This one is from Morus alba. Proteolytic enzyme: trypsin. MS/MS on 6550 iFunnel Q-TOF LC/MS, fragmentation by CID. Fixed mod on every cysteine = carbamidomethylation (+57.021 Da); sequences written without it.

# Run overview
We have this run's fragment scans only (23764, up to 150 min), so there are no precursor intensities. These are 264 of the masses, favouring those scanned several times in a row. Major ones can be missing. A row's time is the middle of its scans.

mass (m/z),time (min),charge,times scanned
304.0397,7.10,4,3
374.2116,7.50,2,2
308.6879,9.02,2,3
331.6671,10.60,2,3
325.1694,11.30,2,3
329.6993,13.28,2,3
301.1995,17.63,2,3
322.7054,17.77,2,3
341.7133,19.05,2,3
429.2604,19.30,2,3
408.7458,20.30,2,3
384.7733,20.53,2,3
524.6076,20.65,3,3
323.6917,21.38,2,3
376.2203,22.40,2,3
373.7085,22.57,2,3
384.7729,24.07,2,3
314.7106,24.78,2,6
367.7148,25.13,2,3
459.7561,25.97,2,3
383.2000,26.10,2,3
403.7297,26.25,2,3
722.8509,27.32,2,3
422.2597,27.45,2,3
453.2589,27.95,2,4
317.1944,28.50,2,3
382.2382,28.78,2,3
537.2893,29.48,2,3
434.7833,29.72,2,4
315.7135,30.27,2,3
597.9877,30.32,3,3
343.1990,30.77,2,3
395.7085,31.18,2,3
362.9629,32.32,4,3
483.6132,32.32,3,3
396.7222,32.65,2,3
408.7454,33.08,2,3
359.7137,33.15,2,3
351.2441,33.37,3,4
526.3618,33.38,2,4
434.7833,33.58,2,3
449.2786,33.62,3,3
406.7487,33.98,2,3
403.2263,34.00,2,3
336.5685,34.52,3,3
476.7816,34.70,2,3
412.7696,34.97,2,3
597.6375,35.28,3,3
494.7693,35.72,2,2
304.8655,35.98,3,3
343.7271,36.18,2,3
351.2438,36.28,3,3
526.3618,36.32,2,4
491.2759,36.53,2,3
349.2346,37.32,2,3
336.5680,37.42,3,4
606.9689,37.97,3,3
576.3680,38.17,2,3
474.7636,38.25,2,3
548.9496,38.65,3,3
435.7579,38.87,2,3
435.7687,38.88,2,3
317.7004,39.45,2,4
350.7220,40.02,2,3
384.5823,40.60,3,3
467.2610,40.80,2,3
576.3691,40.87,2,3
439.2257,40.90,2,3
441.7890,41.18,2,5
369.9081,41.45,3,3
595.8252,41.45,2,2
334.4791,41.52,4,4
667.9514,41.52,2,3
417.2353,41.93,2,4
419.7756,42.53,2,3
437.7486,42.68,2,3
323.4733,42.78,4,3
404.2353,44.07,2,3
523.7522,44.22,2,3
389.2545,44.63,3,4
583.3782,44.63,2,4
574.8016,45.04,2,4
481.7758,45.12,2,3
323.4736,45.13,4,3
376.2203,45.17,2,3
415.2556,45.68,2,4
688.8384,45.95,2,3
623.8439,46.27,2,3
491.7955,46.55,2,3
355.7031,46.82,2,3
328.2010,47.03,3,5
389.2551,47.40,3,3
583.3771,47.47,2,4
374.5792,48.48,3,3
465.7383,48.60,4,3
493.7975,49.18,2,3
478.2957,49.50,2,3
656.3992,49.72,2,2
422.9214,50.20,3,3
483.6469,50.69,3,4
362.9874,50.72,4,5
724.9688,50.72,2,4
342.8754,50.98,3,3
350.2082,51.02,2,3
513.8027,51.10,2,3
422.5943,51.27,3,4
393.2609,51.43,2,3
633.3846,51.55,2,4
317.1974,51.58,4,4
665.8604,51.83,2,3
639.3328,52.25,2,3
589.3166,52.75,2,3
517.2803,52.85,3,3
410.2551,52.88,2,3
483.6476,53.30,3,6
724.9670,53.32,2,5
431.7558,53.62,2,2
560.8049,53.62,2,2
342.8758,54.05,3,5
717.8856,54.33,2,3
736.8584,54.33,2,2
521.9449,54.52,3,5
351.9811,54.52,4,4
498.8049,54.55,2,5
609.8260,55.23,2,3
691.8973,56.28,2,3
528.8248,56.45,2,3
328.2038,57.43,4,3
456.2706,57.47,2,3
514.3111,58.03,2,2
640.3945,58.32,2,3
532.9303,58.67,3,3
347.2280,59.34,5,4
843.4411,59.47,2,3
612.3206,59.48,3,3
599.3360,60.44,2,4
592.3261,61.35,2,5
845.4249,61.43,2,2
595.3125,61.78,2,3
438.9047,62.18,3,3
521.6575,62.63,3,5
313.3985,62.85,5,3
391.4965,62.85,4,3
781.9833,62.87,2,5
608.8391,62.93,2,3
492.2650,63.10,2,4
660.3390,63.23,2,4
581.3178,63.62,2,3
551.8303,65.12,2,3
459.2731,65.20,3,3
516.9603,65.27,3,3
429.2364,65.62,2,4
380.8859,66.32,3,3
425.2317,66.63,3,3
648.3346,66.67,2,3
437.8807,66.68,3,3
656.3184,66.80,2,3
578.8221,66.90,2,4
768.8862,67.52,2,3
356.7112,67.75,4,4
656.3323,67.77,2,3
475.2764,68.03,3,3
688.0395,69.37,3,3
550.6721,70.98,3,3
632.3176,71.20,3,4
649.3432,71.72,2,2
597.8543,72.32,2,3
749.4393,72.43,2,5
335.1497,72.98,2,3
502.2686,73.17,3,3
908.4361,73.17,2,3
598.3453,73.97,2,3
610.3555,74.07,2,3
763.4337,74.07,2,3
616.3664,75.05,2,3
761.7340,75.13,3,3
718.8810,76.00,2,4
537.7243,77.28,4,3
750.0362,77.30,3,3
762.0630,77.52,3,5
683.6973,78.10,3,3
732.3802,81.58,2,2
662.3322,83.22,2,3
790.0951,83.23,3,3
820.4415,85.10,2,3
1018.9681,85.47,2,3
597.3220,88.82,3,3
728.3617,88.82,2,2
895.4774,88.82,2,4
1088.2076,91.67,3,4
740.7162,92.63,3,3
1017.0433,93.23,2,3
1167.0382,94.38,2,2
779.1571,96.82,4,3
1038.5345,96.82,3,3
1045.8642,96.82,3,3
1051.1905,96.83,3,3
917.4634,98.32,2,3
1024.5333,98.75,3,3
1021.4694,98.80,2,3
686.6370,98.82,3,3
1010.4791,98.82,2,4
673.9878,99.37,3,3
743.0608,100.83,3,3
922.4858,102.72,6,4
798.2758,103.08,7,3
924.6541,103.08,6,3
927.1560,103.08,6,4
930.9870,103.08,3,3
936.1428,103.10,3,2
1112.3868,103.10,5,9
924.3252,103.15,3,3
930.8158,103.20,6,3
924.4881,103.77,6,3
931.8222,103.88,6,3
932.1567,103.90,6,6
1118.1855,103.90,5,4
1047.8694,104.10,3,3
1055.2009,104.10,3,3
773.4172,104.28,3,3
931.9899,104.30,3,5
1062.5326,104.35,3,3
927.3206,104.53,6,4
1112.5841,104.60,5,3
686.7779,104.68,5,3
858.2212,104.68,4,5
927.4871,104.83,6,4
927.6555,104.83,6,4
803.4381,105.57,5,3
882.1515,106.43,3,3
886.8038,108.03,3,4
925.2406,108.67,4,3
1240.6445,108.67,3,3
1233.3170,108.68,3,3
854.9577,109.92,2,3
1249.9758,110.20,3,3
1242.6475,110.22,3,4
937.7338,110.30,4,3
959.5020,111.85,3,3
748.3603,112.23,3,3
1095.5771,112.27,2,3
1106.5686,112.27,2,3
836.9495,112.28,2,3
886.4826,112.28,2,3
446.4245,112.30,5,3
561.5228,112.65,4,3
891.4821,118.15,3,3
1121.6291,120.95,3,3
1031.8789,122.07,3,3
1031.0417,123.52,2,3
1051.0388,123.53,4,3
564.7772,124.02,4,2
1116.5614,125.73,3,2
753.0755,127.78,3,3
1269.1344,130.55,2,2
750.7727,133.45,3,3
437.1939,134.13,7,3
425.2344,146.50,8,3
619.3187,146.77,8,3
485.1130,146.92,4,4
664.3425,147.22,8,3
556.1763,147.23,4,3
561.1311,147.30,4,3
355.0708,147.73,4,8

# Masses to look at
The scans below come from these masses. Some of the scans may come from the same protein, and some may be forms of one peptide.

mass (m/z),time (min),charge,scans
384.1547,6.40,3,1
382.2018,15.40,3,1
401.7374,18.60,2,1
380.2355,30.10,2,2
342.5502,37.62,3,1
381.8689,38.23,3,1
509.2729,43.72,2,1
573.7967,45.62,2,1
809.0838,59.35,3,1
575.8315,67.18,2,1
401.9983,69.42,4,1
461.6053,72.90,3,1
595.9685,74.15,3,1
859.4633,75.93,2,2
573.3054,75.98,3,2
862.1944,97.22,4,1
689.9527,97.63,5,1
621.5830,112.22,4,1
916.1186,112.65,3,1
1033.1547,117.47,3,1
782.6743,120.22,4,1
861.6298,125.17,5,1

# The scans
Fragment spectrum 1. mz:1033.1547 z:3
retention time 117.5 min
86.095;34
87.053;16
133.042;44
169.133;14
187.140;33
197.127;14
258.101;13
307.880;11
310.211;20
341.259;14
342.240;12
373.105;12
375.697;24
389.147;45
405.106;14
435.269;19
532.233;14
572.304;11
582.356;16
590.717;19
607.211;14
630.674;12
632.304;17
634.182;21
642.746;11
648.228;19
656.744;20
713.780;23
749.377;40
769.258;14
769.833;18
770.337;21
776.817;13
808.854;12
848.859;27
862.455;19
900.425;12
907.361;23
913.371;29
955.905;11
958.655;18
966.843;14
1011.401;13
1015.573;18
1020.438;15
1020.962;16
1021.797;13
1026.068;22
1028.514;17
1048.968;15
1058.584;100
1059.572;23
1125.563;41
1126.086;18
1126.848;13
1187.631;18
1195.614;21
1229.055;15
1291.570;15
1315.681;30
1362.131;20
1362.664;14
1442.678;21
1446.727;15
First choice: TLCEDNDPMDVLIIMQEPVLPGCFLR with a sodium ion in place of a proton (+21.982 Da); the site is not settled (prob. 40%)
From: inorganic diphosphatase (L484_008915, W9RSX5, Morus notabilis), if the peptide is right
Ion assignments: 86.095 imm(L/I); 133.042 imm(C(cam)); 197.127 b2-H2O; 310.211 int PVL; 389.147 int MQE; 405.106 int CED; 435.269 y3; 749.377 y6; 862.455 y7; 1058.584 y9; 1125.563 y19++; 1187.631 y10; 1315.681 y11; 1362.131 y23++; 1446.727 y12

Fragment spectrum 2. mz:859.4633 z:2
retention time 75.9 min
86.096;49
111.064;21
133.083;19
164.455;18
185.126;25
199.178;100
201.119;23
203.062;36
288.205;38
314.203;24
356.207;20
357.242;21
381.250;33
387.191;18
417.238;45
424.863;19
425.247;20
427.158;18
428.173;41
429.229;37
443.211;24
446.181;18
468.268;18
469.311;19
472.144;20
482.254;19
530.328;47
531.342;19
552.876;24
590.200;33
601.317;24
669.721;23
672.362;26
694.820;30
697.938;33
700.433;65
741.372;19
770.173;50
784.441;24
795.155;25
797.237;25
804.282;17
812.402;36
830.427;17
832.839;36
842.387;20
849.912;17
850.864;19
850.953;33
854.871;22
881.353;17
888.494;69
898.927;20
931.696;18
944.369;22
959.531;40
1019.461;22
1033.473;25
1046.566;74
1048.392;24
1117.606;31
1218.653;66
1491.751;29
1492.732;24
First choice: LISDATASAGMGLIELR (prob. 99%)
From: Prohibitin (L484_017655, W9S8G3, Morus notabilis)
Ion assignments: 86.096 imm(L/I); 199.178 a2; 288.205 y2; 314.203 b3; 417.238 y3; 429.229 b4; 482.254 b5-H2O; 530.328 y4; 601.317 b6; 672.362 b7; 700.433 y6; 741.372 b8-H2O; 812.402 b9-H2O; 830.427 b9; 850.953 p-NH3++; 888.494 y8; 959.531 y9; 1046.566 y10; 1117.606 y11; 1218.653 y12; 1491.751 y15

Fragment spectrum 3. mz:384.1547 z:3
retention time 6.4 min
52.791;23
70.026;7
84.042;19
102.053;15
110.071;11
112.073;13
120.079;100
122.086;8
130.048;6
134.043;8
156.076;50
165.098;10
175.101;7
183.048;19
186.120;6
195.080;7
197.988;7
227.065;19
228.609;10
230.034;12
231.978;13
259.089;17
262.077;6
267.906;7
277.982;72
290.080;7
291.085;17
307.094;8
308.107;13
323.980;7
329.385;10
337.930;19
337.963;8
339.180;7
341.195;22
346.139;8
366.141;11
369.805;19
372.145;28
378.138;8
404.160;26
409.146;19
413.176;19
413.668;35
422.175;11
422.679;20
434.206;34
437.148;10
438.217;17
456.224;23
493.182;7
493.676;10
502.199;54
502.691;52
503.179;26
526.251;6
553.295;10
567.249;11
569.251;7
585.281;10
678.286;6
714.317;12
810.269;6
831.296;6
First choice: FCEEEDGKH (prob. 99%)
From: Glycine cleavage system H protein (L484_009633, W9RF35, Morus notabilis)
Ion assignments: 110.071 imm(H); 120.079 imm(F); 156.076 y1; 308.107 b2; 341.195 y3; 409.146 a3; 413.176 y7-H2O++; 413.668 y7-NH3++; 422.175 y7++; 437.148 b3; 438.217 y4-H2O; 456.224 y4; 493.182 y8-H2O++; 493.676 y8-NH3++; 502.199 y8++; 567.249 y5-H2O; 714.317 y6; 810.269 b6

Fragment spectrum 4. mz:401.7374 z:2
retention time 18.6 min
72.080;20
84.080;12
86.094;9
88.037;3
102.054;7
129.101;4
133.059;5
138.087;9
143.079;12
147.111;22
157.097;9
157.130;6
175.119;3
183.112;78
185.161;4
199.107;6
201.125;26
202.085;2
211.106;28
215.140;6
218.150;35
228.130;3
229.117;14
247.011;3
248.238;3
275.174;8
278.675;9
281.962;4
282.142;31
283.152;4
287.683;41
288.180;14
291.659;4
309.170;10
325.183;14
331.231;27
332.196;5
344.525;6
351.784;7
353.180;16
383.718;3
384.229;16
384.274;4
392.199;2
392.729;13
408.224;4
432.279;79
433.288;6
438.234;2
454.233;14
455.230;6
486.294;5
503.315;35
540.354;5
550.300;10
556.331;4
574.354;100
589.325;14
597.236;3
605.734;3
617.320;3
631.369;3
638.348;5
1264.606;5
First choice: EVAATLAK (prob. 99%)
From: Prohibitin (L484_017655, W9S8G3, Morus notabilis)
Ion assignments: 72.080 imm(V); 84.080 imm(K-NH3); 86.094 imm(L/I); 102.054 a1; 129.101 y1-H2O; 143.079 int AA; 147.111 y1; 201.125 a2; 211.106 b2-H2O; 218.150 y2; 229.117 b2; 278.675 y6-H2O++; 282.142 b3-H2O; 287.683 y6++; 331.231 y3; 353.180 b4-H2O; 392.729 p-H2O++; 432.279 y4; 454.233 b5-H2O; 486.294 y5-NH3; 503.315 y5; 556.331 y6-H2O; 574.354 y6; 638.348 b7-H2O

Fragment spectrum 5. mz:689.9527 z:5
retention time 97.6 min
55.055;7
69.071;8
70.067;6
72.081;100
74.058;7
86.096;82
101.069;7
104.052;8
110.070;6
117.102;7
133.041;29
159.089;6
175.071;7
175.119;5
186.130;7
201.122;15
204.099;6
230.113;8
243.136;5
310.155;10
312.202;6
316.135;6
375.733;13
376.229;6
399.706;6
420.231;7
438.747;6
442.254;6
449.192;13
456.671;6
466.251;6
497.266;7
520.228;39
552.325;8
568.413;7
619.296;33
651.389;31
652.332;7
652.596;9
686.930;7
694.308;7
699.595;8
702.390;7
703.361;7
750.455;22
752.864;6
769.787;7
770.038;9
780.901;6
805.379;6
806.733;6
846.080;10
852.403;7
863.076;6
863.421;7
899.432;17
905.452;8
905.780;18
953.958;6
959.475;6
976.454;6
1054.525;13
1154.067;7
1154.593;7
First choice: ALRPGGVVCTQAESIWLHMHIIEDIVANCR (prob. 90%)
From: spermidine synthase (L484_027798, W9S1V8, Morus notabilis)
Ion assignments: 70.067 imm(P); 72.081 imm(V); 74.058 imm(T); 86.096 imm(L/I); 101.069 imm(Q); 104.052 imm(M); 110.070 imm(H); 133.041 imm(C(cam)); 159.089 imm(W); 175.119 y1; 201.122 int SI; 230.113 int TQ; 310.155 y5++; 375.733 b8++; 449.192 y3; 497.266 b10-H2O++; 520.228 y4; 552.325 b6; 619.296 y5; 651.389 b7; 750.455 b8; 846.080 y21+++; 899.432 y22+++; 905.452 b24+++; 905.780 b24+++ 13C; 953.958 y15++; 976.454 y8; 1154.067 y19++

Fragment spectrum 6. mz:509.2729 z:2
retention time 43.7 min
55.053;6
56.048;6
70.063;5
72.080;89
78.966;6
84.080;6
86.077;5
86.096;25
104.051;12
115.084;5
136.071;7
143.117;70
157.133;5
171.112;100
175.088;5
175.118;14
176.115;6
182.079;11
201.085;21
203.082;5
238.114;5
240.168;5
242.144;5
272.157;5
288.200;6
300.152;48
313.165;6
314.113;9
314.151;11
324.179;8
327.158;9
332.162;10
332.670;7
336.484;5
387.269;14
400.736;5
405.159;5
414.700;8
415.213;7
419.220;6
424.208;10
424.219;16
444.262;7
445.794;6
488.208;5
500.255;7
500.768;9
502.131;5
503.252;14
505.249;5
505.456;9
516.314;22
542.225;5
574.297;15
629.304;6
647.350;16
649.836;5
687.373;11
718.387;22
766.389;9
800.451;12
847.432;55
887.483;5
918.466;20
First choice: VAEAMEVLR (prob. 99%)
From: Polyadenylate-binding protein (L484_027495, W9RY32, Morus notabilis)
Ion assignments: 72.080 imm(V); 86.096 imm(L/I); 104.051 imm(M); 143.117 a2; 171.112 b2; 175.088 int AM-CO; 175.118 y1; 201.085 int AE; 203.082 int AM; 272.157 a3; 288.200 y2; 300.152 b3; 324.179 y5++; 387.269 y3; 415.213 y7-H2O++; 424.219 y7++; 516.314 y4; 647.350 y5; 718.387 y6; 847.432 y7; 918.466 y8

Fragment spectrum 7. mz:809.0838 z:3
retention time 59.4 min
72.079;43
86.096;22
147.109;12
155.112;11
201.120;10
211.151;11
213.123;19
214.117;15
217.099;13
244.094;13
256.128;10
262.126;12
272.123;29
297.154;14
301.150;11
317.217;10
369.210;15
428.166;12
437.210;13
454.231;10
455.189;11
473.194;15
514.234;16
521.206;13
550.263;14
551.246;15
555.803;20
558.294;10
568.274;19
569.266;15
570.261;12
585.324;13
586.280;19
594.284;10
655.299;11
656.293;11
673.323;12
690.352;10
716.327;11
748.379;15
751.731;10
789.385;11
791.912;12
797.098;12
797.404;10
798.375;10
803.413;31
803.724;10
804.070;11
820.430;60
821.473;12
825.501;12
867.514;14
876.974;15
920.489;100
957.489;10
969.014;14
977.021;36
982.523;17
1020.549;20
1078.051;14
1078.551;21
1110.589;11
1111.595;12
First choice: GDVNSISIGSGTNIQDNSLVHVAK (prob. 90%)
From: Gamma carbonic anhydrase 1 (L484_026755, W9SCY1, Morus notabilis)
Ion assignments: 72.079 imm(V); 86.096 imm(L/I); 201.120 y2-NH3; 214.117 int VN; 244.094 int QD; 272.123 b3; 301.150 int VNS; 317.217 y3; 455.189 b5-H2O; 473.194 b5; 555.803 y10++; 568.274 b6-H2O; 569.266 b6-NH3; 586.280 b6; 655.299 b7-H2O; 656.293 b7-NH3; 673.323 b7; 751.731 y22+++; 791.912 y15++; 803.413 p-NH3+++; 820.430 y16++; 867.514 y8; 876.974 y17++; 920.489 y18++; 977.021 y19++; 982.523 y9; 1020.549 y20++; 1110.589 y10; 1111.595 y10 13C

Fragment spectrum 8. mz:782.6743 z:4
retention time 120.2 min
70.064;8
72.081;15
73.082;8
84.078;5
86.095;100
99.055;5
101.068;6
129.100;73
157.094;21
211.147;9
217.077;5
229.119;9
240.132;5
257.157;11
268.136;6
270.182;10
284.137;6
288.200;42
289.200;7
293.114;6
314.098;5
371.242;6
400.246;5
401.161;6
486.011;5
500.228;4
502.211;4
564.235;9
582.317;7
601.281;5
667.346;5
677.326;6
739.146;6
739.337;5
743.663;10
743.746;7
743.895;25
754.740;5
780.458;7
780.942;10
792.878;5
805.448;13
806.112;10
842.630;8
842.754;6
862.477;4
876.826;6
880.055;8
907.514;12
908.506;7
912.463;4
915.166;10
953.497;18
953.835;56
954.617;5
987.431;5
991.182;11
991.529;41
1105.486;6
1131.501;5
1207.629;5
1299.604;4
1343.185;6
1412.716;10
First choice: GVIDDTIGEGTHFLIPWLQKPFIFDIR (prob. 90%)
From: Prohibitin (L484_017655, W9S8G3, Morus notabilis)
Ion assignments: 70.064 imm(P); 72.081 imm(V); 86.095 imm(L/I); 129.100 a2; 229.119 int ID; 270.182 b3; 288.200 y2; 500.228 b5; 601.281 b6; 805.448 y20+++; 876.826 y22+++; 907.514 y7; 915.166 y23+++; 953.497 y24+++; 953.835 y24+++ 13C; 991.182 y25+++

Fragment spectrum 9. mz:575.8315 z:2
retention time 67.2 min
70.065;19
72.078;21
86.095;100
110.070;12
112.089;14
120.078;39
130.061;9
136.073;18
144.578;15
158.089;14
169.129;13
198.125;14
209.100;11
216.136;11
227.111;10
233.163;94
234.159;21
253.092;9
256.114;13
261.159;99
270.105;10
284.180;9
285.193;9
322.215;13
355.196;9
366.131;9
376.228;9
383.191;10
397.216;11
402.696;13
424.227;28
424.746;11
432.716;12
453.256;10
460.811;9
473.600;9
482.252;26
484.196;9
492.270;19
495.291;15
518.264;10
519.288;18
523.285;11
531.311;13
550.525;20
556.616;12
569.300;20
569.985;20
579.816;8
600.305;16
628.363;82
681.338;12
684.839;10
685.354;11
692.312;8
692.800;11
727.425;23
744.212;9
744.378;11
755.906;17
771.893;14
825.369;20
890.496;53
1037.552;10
First choice: IFYVPGDIVK (prob. 98%)
From: Dihydrolipoamide acetyltransferase component of pyruvate dehydrogenase complex (L484_007206, W9S1D3, Morus notabilis)
Ion assignments: 70.065 imm(P); 72.078 imm(V); 86.095 imm(L/I); 120.078 imm(F); 136.073 imm(Y); 233.163 a2; 261.159 b2; 270.105 int PGD; 383.191 int PGDI; 424.227 b3; 495.291 a4; 519.288 y9++; 523.285 b4; 531.311 y5; 628.363 y6; 727.425 y7; 890.496 y8; 1037.552 y9

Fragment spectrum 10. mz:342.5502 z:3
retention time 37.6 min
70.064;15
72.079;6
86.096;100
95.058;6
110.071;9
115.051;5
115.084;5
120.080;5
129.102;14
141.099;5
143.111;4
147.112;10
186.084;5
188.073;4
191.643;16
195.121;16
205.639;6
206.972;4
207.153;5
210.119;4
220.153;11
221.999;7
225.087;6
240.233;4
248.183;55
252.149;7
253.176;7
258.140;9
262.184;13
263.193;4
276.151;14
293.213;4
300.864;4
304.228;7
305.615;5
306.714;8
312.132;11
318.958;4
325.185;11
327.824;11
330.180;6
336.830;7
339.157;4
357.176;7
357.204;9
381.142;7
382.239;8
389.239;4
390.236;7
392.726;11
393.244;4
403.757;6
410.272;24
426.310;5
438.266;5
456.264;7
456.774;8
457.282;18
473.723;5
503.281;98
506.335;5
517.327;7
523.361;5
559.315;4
First choice: LKAPLGGLEK (prob. 99%)
From: 60S ribosomal protein L7-4 (L484_020085, W9RJF5, Morus notabilis)
Ion assignments: 70.064 imm(P); 86.096 imm(L/I); 129.102 y1-H2O; 147.112 y1; 195.121 y3++; 205.639 b4++; 252.149 y5++; 253.176 b5-H2O++; 258.140 y2-H2O; 262.184 b5++; 276.151 y2; 325.185 int PLGG; 357.176 int GGLE; 357.204 y7++; 389.239 y3; 392.726 y8++; 393.244 b4-NH3; 410.272 b4; 438.266 int PLGGL; 456.774 y9++; 503.281 y5; 506.335 b5-NH3; 523.361 b5

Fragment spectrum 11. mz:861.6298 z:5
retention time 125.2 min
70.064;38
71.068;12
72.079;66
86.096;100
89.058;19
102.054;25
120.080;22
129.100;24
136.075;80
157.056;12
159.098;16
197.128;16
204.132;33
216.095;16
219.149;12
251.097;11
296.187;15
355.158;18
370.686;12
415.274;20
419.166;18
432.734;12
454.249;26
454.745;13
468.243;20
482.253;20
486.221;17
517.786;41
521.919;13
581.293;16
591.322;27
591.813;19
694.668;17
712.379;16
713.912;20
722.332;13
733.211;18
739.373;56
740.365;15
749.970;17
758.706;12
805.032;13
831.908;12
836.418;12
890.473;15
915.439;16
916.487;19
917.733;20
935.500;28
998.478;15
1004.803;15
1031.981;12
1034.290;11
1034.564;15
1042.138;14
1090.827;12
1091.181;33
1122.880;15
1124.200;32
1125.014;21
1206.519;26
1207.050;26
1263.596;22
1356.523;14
First choice: AAIRDPDPVVFLENELLYGESFPVSAEALDSSFCLPIGK with a calcium ion in place of two protons (+37.947 Da) (unlocalised) (prob. 40%)
From: Pyruvate dehydrogenase E1 component subunit beta (L484_017496, W9QLC8, Morus notabilis), if the peptide is right
Ion assignments: 70.064 imm(P); 72.079 imm(V); 86.096 imm(L/I); 102.054 imm(E); 120.080 imm(F); 136.075 imm(Y); 197.128 int PV; 204.132 y2; 468.243 b9++; 486.221 int LENE; 517.786 b10++; 591.322 b11++; 712.379 b13++; 739.373 b7; 836.418 b8; 890.473 b16++; 935.500 b9; 1031.981 y19++; 1034.564 b10; 1125.014 y21++; 1206.519 y22++

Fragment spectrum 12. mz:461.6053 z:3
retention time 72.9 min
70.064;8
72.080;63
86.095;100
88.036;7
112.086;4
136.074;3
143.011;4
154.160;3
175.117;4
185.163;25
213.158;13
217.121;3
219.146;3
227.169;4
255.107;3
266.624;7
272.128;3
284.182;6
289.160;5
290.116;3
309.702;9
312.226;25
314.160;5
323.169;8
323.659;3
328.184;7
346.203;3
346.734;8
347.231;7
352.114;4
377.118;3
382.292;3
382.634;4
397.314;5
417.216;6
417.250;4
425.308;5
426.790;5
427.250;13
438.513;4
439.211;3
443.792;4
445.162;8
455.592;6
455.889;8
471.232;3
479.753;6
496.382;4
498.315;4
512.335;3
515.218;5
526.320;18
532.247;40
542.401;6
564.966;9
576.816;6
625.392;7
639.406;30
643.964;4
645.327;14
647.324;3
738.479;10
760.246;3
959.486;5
First choice: LVVIVDVIDQNR (prob. 99%)
From: 60S ribosomal protein L14-2 (L484_005925, W9RES9, Morus notabilis)
Ion assignments: 72.080 imm(V); 86.095 imm(L/I); 112.086 imm(R-NH3); 175.117 y1; 185.163 a2; 213.158 b2; 266.624 y4++; 289.160 y2; 312.226 b3; 314.160 y5-H2O++; 323.169 y5++; 328.184 int IVD; 397.314 a4; 417.216 y3; 425.308 b4; 427.250 int VIVD; 455.592 p-H2O+++; 471.232 y8-NH3++; 479.753 y8++; 515.218 y4-NH3; 532.247 y4; 576.816 y10-H2O++; 639.406 b6; 645.327 y5; 738.479 b7

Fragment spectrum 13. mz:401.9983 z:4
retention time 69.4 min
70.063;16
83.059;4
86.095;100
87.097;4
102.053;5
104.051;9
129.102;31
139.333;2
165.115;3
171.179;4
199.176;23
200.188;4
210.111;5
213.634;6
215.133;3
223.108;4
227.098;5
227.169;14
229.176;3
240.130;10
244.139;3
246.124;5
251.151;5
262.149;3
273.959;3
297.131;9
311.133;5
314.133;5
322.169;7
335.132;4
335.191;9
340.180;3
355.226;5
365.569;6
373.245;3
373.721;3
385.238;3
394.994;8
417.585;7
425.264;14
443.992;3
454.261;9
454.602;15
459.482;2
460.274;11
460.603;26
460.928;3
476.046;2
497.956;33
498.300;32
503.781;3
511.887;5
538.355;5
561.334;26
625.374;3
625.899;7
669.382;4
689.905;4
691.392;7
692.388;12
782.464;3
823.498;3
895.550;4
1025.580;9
First choice: LIEKPELLMLHLR (prob. 90%)
From: Dihydrolipoamide acetyltransferase component of pyruvate dehydrogenase complex (L484_007206, W9S1D3, Morus notabilis)
Ion assignments: 70.063 imm(P); 86.095 imm(L/I); 87.097 imm(L/I) 13C; 104.051 imm(M); 251.151 int LH; 335.191 y5++; 373.721 y12++++; 425.264 y3; 460.274 y11+++; 497.956 y12+++; 538.355 y4; 561.334 y9++; 625.374 y10++; 669.382 y5; 689.905 y11++; 692.388 b6-H2O; 782.464 y6; 823.498 b7; 895.550 y7

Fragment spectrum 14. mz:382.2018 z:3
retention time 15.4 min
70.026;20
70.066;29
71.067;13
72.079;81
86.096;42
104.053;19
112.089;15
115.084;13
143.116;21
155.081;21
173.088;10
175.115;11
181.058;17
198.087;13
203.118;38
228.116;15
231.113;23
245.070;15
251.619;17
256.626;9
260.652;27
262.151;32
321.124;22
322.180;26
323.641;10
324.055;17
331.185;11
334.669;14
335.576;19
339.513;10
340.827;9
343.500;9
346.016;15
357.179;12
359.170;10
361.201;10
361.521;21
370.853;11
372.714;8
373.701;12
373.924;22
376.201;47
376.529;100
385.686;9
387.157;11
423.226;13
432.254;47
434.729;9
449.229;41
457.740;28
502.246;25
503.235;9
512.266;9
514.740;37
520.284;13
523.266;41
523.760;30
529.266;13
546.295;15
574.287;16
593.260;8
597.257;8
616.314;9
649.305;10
First choice: VMRDPNGISR (prob. 99%)
From: Polyadenylate-binding protein (L484_027495, W9RY32, Morus notabilis)
Ion assignments: 70.066 imm(P); 72.079 imm(V); 86.096 imm(L/I); 104.053 imm(M); 112.089 imm(R-NH3); 175.115 y1; 203.118 a2; 231.113 b2; 262.151 y2; 322.180 y6++; 357.179 b6++; 376.201 p-H2O+++; 376.529 p-NH3+++; 385.686 b7++; 432.254 y4; 449.229 y8-NH3++; 457.740 y8++; 502.246 b4; 523.266 y9++; 529.266 y5-NH3; 546.295 y5

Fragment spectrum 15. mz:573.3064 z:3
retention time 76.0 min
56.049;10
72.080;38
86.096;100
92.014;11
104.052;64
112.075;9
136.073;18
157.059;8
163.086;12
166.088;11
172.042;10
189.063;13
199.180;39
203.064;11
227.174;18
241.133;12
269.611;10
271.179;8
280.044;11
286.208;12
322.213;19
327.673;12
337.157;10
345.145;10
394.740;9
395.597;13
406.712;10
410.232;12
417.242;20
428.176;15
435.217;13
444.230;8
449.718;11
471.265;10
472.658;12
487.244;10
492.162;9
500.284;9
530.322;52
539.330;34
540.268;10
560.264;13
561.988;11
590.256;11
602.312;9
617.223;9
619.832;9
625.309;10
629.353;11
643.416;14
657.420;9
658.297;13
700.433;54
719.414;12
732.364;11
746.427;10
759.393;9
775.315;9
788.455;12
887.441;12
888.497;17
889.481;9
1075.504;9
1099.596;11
Same neutral mass as scan 2, in a different charge state and at about the same time. Shared peaks include that scan's y3, y4, y6 and y8.
First choice: LISDATASAGMGLIELR (prob. 90%)
From: Prohibitin (L484_017655, W9S8G3, Morus notabilis)
Ion assignments: 86.096 imm(L/I); 104.052 imm(M); 199.180 a2; 203.064 int SD; 227.174 b2; 271.179 y2-NH3; 286.208 a3; 322.213 y5++; 417.242 y3; 471.265 y9-H2O++; 530.322 y4; 643.416 y5; 700.433 y6; 759.393 b8; 887.441 b10; 888.497 y8; 1075.504 b12; 1099.596 y11-H2O

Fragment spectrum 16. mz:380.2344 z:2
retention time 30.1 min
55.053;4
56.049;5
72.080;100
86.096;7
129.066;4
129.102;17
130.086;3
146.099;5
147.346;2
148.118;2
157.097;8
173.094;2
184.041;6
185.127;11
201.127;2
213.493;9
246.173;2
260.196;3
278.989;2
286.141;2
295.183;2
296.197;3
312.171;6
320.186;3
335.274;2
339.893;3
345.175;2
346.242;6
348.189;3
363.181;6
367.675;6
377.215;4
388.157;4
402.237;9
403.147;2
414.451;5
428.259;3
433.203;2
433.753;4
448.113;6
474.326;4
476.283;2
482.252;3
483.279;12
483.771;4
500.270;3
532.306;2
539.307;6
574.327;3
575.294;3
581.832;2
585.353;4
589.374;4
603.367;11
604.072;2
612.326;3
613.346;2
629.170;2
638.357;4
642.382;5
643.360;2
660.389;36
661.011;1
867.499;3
First choice: VGETLLK (prob. 98%)
From: Dihydrolipoamide acetyltransferase component of pyruvate dehydrogenase complex (L484_007206, W9S1D3, Morus notabilis)
Ion assignments: 72.080 imm(V); 86.096 imm(L/I); 129.102 a2; 130.086 y1-NH3; 157.097 b2; 260.196 y2; 286.141 b3; 474.326 y4; 482.252 b5-H2O; 500.270 b5; 585.353 y5-H2O; 603.367 y5; 613.346 b6; 642.382 y6-H2O; 643.360 y6-NH3; 660.389 y6

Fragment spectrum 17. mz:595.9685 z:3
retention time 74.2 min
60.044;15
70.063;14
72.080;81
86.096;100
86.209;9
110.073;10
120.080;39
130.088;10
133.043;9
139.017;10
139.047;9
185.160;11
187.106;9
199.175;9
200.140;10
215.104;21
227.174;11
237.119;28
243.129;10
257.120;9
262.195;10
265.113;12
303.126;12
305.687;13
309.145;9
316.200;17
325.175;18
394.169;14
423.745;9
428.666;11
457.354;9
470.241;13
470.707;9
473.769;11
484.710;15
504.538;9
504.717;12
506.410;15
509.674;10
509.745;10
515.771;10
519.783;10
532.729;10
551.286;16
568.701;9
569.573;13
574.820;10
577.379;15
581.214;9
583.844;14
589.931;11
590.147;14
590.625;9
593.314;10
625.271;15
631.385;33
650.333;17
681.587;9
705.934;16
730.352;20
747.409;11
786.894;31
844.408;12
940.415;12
First choice: unidentified

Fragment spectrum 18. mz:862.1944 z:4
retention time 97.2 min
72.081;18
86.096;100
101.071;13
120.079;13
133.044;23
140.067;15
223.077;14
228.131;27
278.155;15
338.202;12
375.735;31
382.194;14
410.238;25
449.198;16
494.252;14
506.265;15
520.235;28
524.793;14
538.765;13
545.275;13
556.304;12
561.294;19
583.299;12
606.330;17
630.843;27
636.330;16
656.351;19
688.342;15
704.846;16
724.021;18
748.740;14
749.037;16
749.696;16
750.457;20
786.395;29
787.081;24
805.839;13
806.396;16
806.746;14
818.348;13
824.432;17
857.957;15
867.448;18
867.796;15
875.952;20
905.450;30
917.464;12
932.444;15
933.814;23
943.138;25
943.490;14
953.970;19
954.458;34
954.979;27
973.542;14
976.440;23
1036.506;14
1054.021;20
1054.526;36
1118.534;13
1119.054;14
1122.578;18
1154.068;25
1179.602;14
The same neutral mass as scan 5, at another charge and at about the same time. Shared peaks include that scan's b8, b8++, b24+++, y3, y4, y8, y15++ and y19++.
First choice: ALRPGGVVCTQAESIWLHMHIIEDIVANCR (prob. 90%)
From: spermidine synthase (L484_027798, W9S1V8, Morus notabilis)
Ion assignments: 72.081 imm(V); 86.096 imm(L/I); 101.071 imm(Q); 133.044 imm(C(cam)); 375.735 b8++; 410.238 int PGGVV; 449.198 y3; 506.265 b10++; 520.235 y4; 545.275 y9++; 561.294 b11-H2O++; 636.330 y15+++; 704.846 b14-H2O++; 750.457 b8; 786.395 b21+++; 905.450 b24+++; 932.444 y23+++; 943.138 b25+++; 953.970 y15++; 976.440 y8; 1054.021 b19++; 1054.526 b19++ 13C; 1118.534 y18++; 1122.578 b20++; 1154.068 y19++

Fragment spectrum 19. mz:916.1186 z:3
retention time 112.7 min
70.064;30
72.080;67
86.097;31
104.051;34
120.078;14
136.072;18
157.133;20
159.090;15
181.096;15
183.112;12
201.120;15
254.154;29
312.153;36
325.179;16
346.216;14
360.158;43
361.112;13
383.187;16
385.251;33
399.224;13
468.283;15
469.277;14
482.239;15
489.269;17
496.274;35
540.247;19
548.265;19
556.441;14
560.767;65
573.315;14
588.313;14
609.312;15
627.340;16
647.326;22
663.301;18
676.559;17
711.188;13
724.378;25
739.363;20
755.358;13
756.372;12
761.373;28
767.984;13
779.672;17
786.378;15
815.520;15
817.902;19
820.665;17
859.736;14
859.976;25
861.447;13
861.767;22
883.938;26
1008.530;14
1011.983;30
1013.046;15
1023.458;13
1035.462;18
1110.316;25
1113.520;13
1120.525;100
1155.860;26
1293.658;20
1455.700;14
First choice: ALPDVPMPGVAGGMFSVPFDMGGMPLR (prob. 90%)
From: Polyadenylate-binding protein (L484_027495, W9RY32, Morus notabilis)
Ion assignments: 70.064 imm(P); 72.080 imm(V); 86.097 imm(L/I); 104.051 imm(M); 120.078 imm(F); 157.133 a2; 312.153 int PDV; 385.251 y3; 468.283 a5; 482.239 int PMPGV; 496.274 b5; 540.247 int PDVPM; 560.767 y10++; 573.315 y5; 724.378 b7; 761.373 y7; 1011.983 y20++; 1023.458 y9; 1120.525 y10; 1293.658 b14

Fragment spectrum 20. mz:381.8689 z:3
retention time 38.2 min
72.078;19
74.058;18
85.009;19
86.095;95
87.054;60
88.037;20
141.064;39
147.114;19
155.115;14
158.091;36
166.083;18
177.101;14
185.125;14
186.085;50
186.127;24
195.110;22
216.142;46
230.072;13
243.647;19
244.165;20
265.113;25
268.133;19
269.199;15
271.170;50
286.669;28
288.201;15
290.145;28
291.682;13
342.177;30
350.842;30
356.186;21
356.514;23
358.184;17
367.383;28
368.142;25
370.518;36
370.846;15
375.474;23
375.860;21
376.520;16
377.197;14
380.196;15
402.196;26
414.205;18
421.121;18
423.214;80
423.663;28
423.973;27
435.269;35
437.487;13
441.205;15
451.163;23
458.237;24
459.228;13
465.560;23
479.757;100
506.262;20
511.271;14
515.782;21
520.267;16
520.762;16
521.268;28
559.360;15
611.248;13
First choice: NALSGEHFLR (prob. 98%)
From: Uncharacterized RNA-binding protein (L484_011062, W9QU11, Morus notabilis)
Ion assignments: 86.095 imm(L/I); 87.054 a1; 158.091 a2; 186.085 b2; 286.669 y4++; 288.201 y2; 342.177 y5-H2O++; 375.860 p-H2O+++; 414.205 y7-H2O++; 423.214 y7++; 435.269 y3; 479.757 y8++; 506.262 y9-H2O++

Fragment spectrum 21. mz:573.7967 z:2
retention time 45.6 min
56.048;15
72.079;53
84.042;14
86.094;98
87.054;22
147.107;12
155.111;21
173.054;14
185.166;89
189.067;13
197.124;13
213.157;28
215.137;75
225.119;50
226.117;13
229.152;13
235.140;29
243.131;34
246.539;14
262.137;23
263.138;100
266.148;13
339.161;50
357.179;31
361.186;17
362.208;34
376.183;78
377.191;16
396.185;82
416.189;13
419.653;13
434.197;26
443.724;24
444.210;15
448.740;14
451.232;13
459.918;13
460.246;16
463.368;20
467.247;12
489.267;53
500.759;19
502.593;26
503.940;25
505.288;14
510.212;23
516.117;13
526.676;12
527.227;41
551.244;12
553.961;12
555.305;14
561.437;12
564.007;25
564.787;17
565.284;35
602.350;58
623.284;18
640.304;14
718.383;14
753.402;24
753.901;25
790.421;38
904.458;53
First choice: ELNGMLLNDK (prob. 90%); ELNGMLINDK (prob. 5%)
From: Polyadenylate-binding protein (L484_027495, W9RY32, Morus notabilis)
Ion assignments (top candidate): 86.094 imm(L/I); 87.054 imm(N); 215.137 a2; 225.119 b2-H2O; 243.131 b2; 262.137 y2; 339.161 b3-H2O; 357.179 b3; 376.183 y3; 396.185 b4-H2O; 443.724 y8-H2O++; 444.210 y8-NH3++; 489.267 y4; 500.759 y9-NH3++; 527.227 b5-H2O; 564.787 p-H2O++; 565.284 p-NH3++; 602.350 y5; 640.304 b6-H2O; 753.402 b7-H2O; 790.421 y7; 904.458 y8

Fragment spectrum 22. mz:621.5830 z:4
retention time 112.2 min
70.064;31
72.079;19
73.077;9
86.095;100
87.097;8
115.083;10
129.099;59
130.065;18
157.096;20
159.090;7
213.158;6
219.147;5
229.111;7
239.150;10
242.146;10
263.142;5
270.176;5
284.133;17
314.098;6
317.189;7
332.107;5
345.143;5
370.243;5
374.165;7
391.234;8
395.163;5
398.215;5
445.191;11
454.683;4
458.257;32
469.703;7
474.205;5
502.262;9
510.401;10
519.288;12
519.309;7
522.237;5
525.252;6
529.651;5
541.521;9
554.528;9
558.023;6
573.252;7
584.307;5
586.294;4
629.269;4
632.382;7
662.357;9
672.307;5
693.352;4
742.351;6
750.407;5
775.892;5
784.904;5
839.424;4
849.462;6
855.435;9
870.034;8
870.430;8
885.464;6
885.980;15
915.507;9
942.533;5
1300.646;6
First choice: GVIDDTIGEGTHFLIPWLQKPF (prob. 90%)
From: Prohibitin (L484_017655, W9S8G3, Morus notabilis)
Ion assignments: 70.064 imm(P); 72.079 imm(V); 86.095 imm(L/I); 157.096 b2; 159.090 imm(W); 213.158 int VI; 263.142 y2; 314.098 int DDT-H2O; 332.107 int DDT; 370.243 int LQK; 391.234 y3; 398.215 int HFL; 445.191 int IDDT; 458.257 y7++; 502.262 y4-NH3; 519.288 y4; 632.382 y5; 775.892 b15-H2O++; 784.904 b15++; 885.464 y15++; 915.507 y7

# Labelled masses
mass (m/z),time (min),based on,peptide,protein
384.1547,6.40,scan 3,FCEEEDGKH,Glycine cleavage system H protein (W9RF35)
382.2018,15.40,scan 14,VMRDPNGISR,Polyadenylate-binding protein (W9RY32)
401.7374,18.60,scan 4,EVAATLAK,Prohibitin (W9S8G3)
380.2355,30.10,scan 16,VGETLLK,Dihydrolipoamide acetyltransferase component of pyruvate dehydrogenase complex (W9S1D3)
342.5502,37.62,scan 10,LKAPLGGLEK,60S ribosomal protein L7-4 (W9RJF5)
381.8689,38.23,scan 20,NALSGEHFLR,Uncharacterized RNA-binding protein (W9QU11)
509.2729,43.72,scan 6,VAEAMEVLR,Polyadenylate-binding protein (W9RY32)
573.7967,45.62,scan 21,ELNGMLLNDK,Polyadenylate-binding protein (W9RY32)
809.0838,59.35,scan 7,GDVNSISIGSGTNIQDNSLVHVAK,Gamma carbonic anhydrase 1 (W9SCY1)
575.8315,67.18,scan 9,IFYVPGDIVK,Dihydrolipoamide acetyltransferase component of pyruvate dehydrogenase complex (W9S1D3)
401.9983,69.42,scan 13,LIEKPELLMLHLR,Dihydrolipoamide acetyltransferase component of pyruvate dehydrogenase complex (W9S1D3)
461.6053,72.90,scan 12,LVVIVDVIDQNR,60S ribosomal protein L14-2 (W9RES9)
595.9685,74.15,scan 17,unknown,-
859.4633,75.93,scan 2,LISDATASAGMGLIELR,Prohibitin (W9S8G3)
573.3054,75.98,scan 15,LISDATASAGMGLIELR,Prohibitin (W9S8G3)
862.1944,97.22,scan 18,ALRPGGVVCTQAESIWLHMHIIEDIVANCR,spermidine synthase (W9S1V8)
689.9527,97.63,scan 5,ALRPGGVVCTQAESIWLHMHIIEDIVANCR,spermidine synthase (W9S1V8)
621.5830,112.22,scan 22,GVIDDTIGEGTHFLIPWLQKPF,Prohibitin (W9S8G3)
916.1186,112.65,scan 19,ALPDVPMPGVAGGMFSVPFDMGGMPLR,Polyadenylate-binding protein (W9RY32)
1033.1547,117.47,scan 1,TLCEDNDPMDVLIIMQEPVLPGCFLR with a sodium ion in place of a proton (+21.982 Da) (unlocalised) (only a guess),"inorganic diphosphatase (W9RSX5), if the peptide is right"
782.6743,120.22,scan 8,GVIDDTIGEGTHFLIPWLQKPFIFDIR,Prohibitin (W9S8G3)
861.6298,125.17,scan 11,"AAIRDPDPVVFLENELLYGESFPVSAEALDSSFCLPIGK, carrying a calcium ion in place of two protons (+37.947 Da) at an undetermined site (only a guess)","Pyruvate dehydrogenase E1 component subunit beta (W9QLC8), if the peptide is right"

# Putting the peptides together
- Scans 2, 4, 8, 15 and 22: 4 peptides of Prohibitin (L484_017655, W9S8G3, Morus notabilis). These scans cover residues 49-75, 228-244 and 251-258 of its 279 residues.
- Scans 6, 14, 19 and 21: 4 peptides of Polyadenylate-binding protein (L484_027495, W9RY32, Morus notabilis). These scans cover residues 177-186, 343-352, 517-543 and 617-625 of its 651 residues.
- Scans 9, 13 and 16: 3 peptides of Dihydrolipoamide acetyltransferase component of pyruvate dehydrogenase complex (L484_007206, W9S1D3, Morus notabilis). These scans cover residues 154-170 and 481-493 of its 493 residues.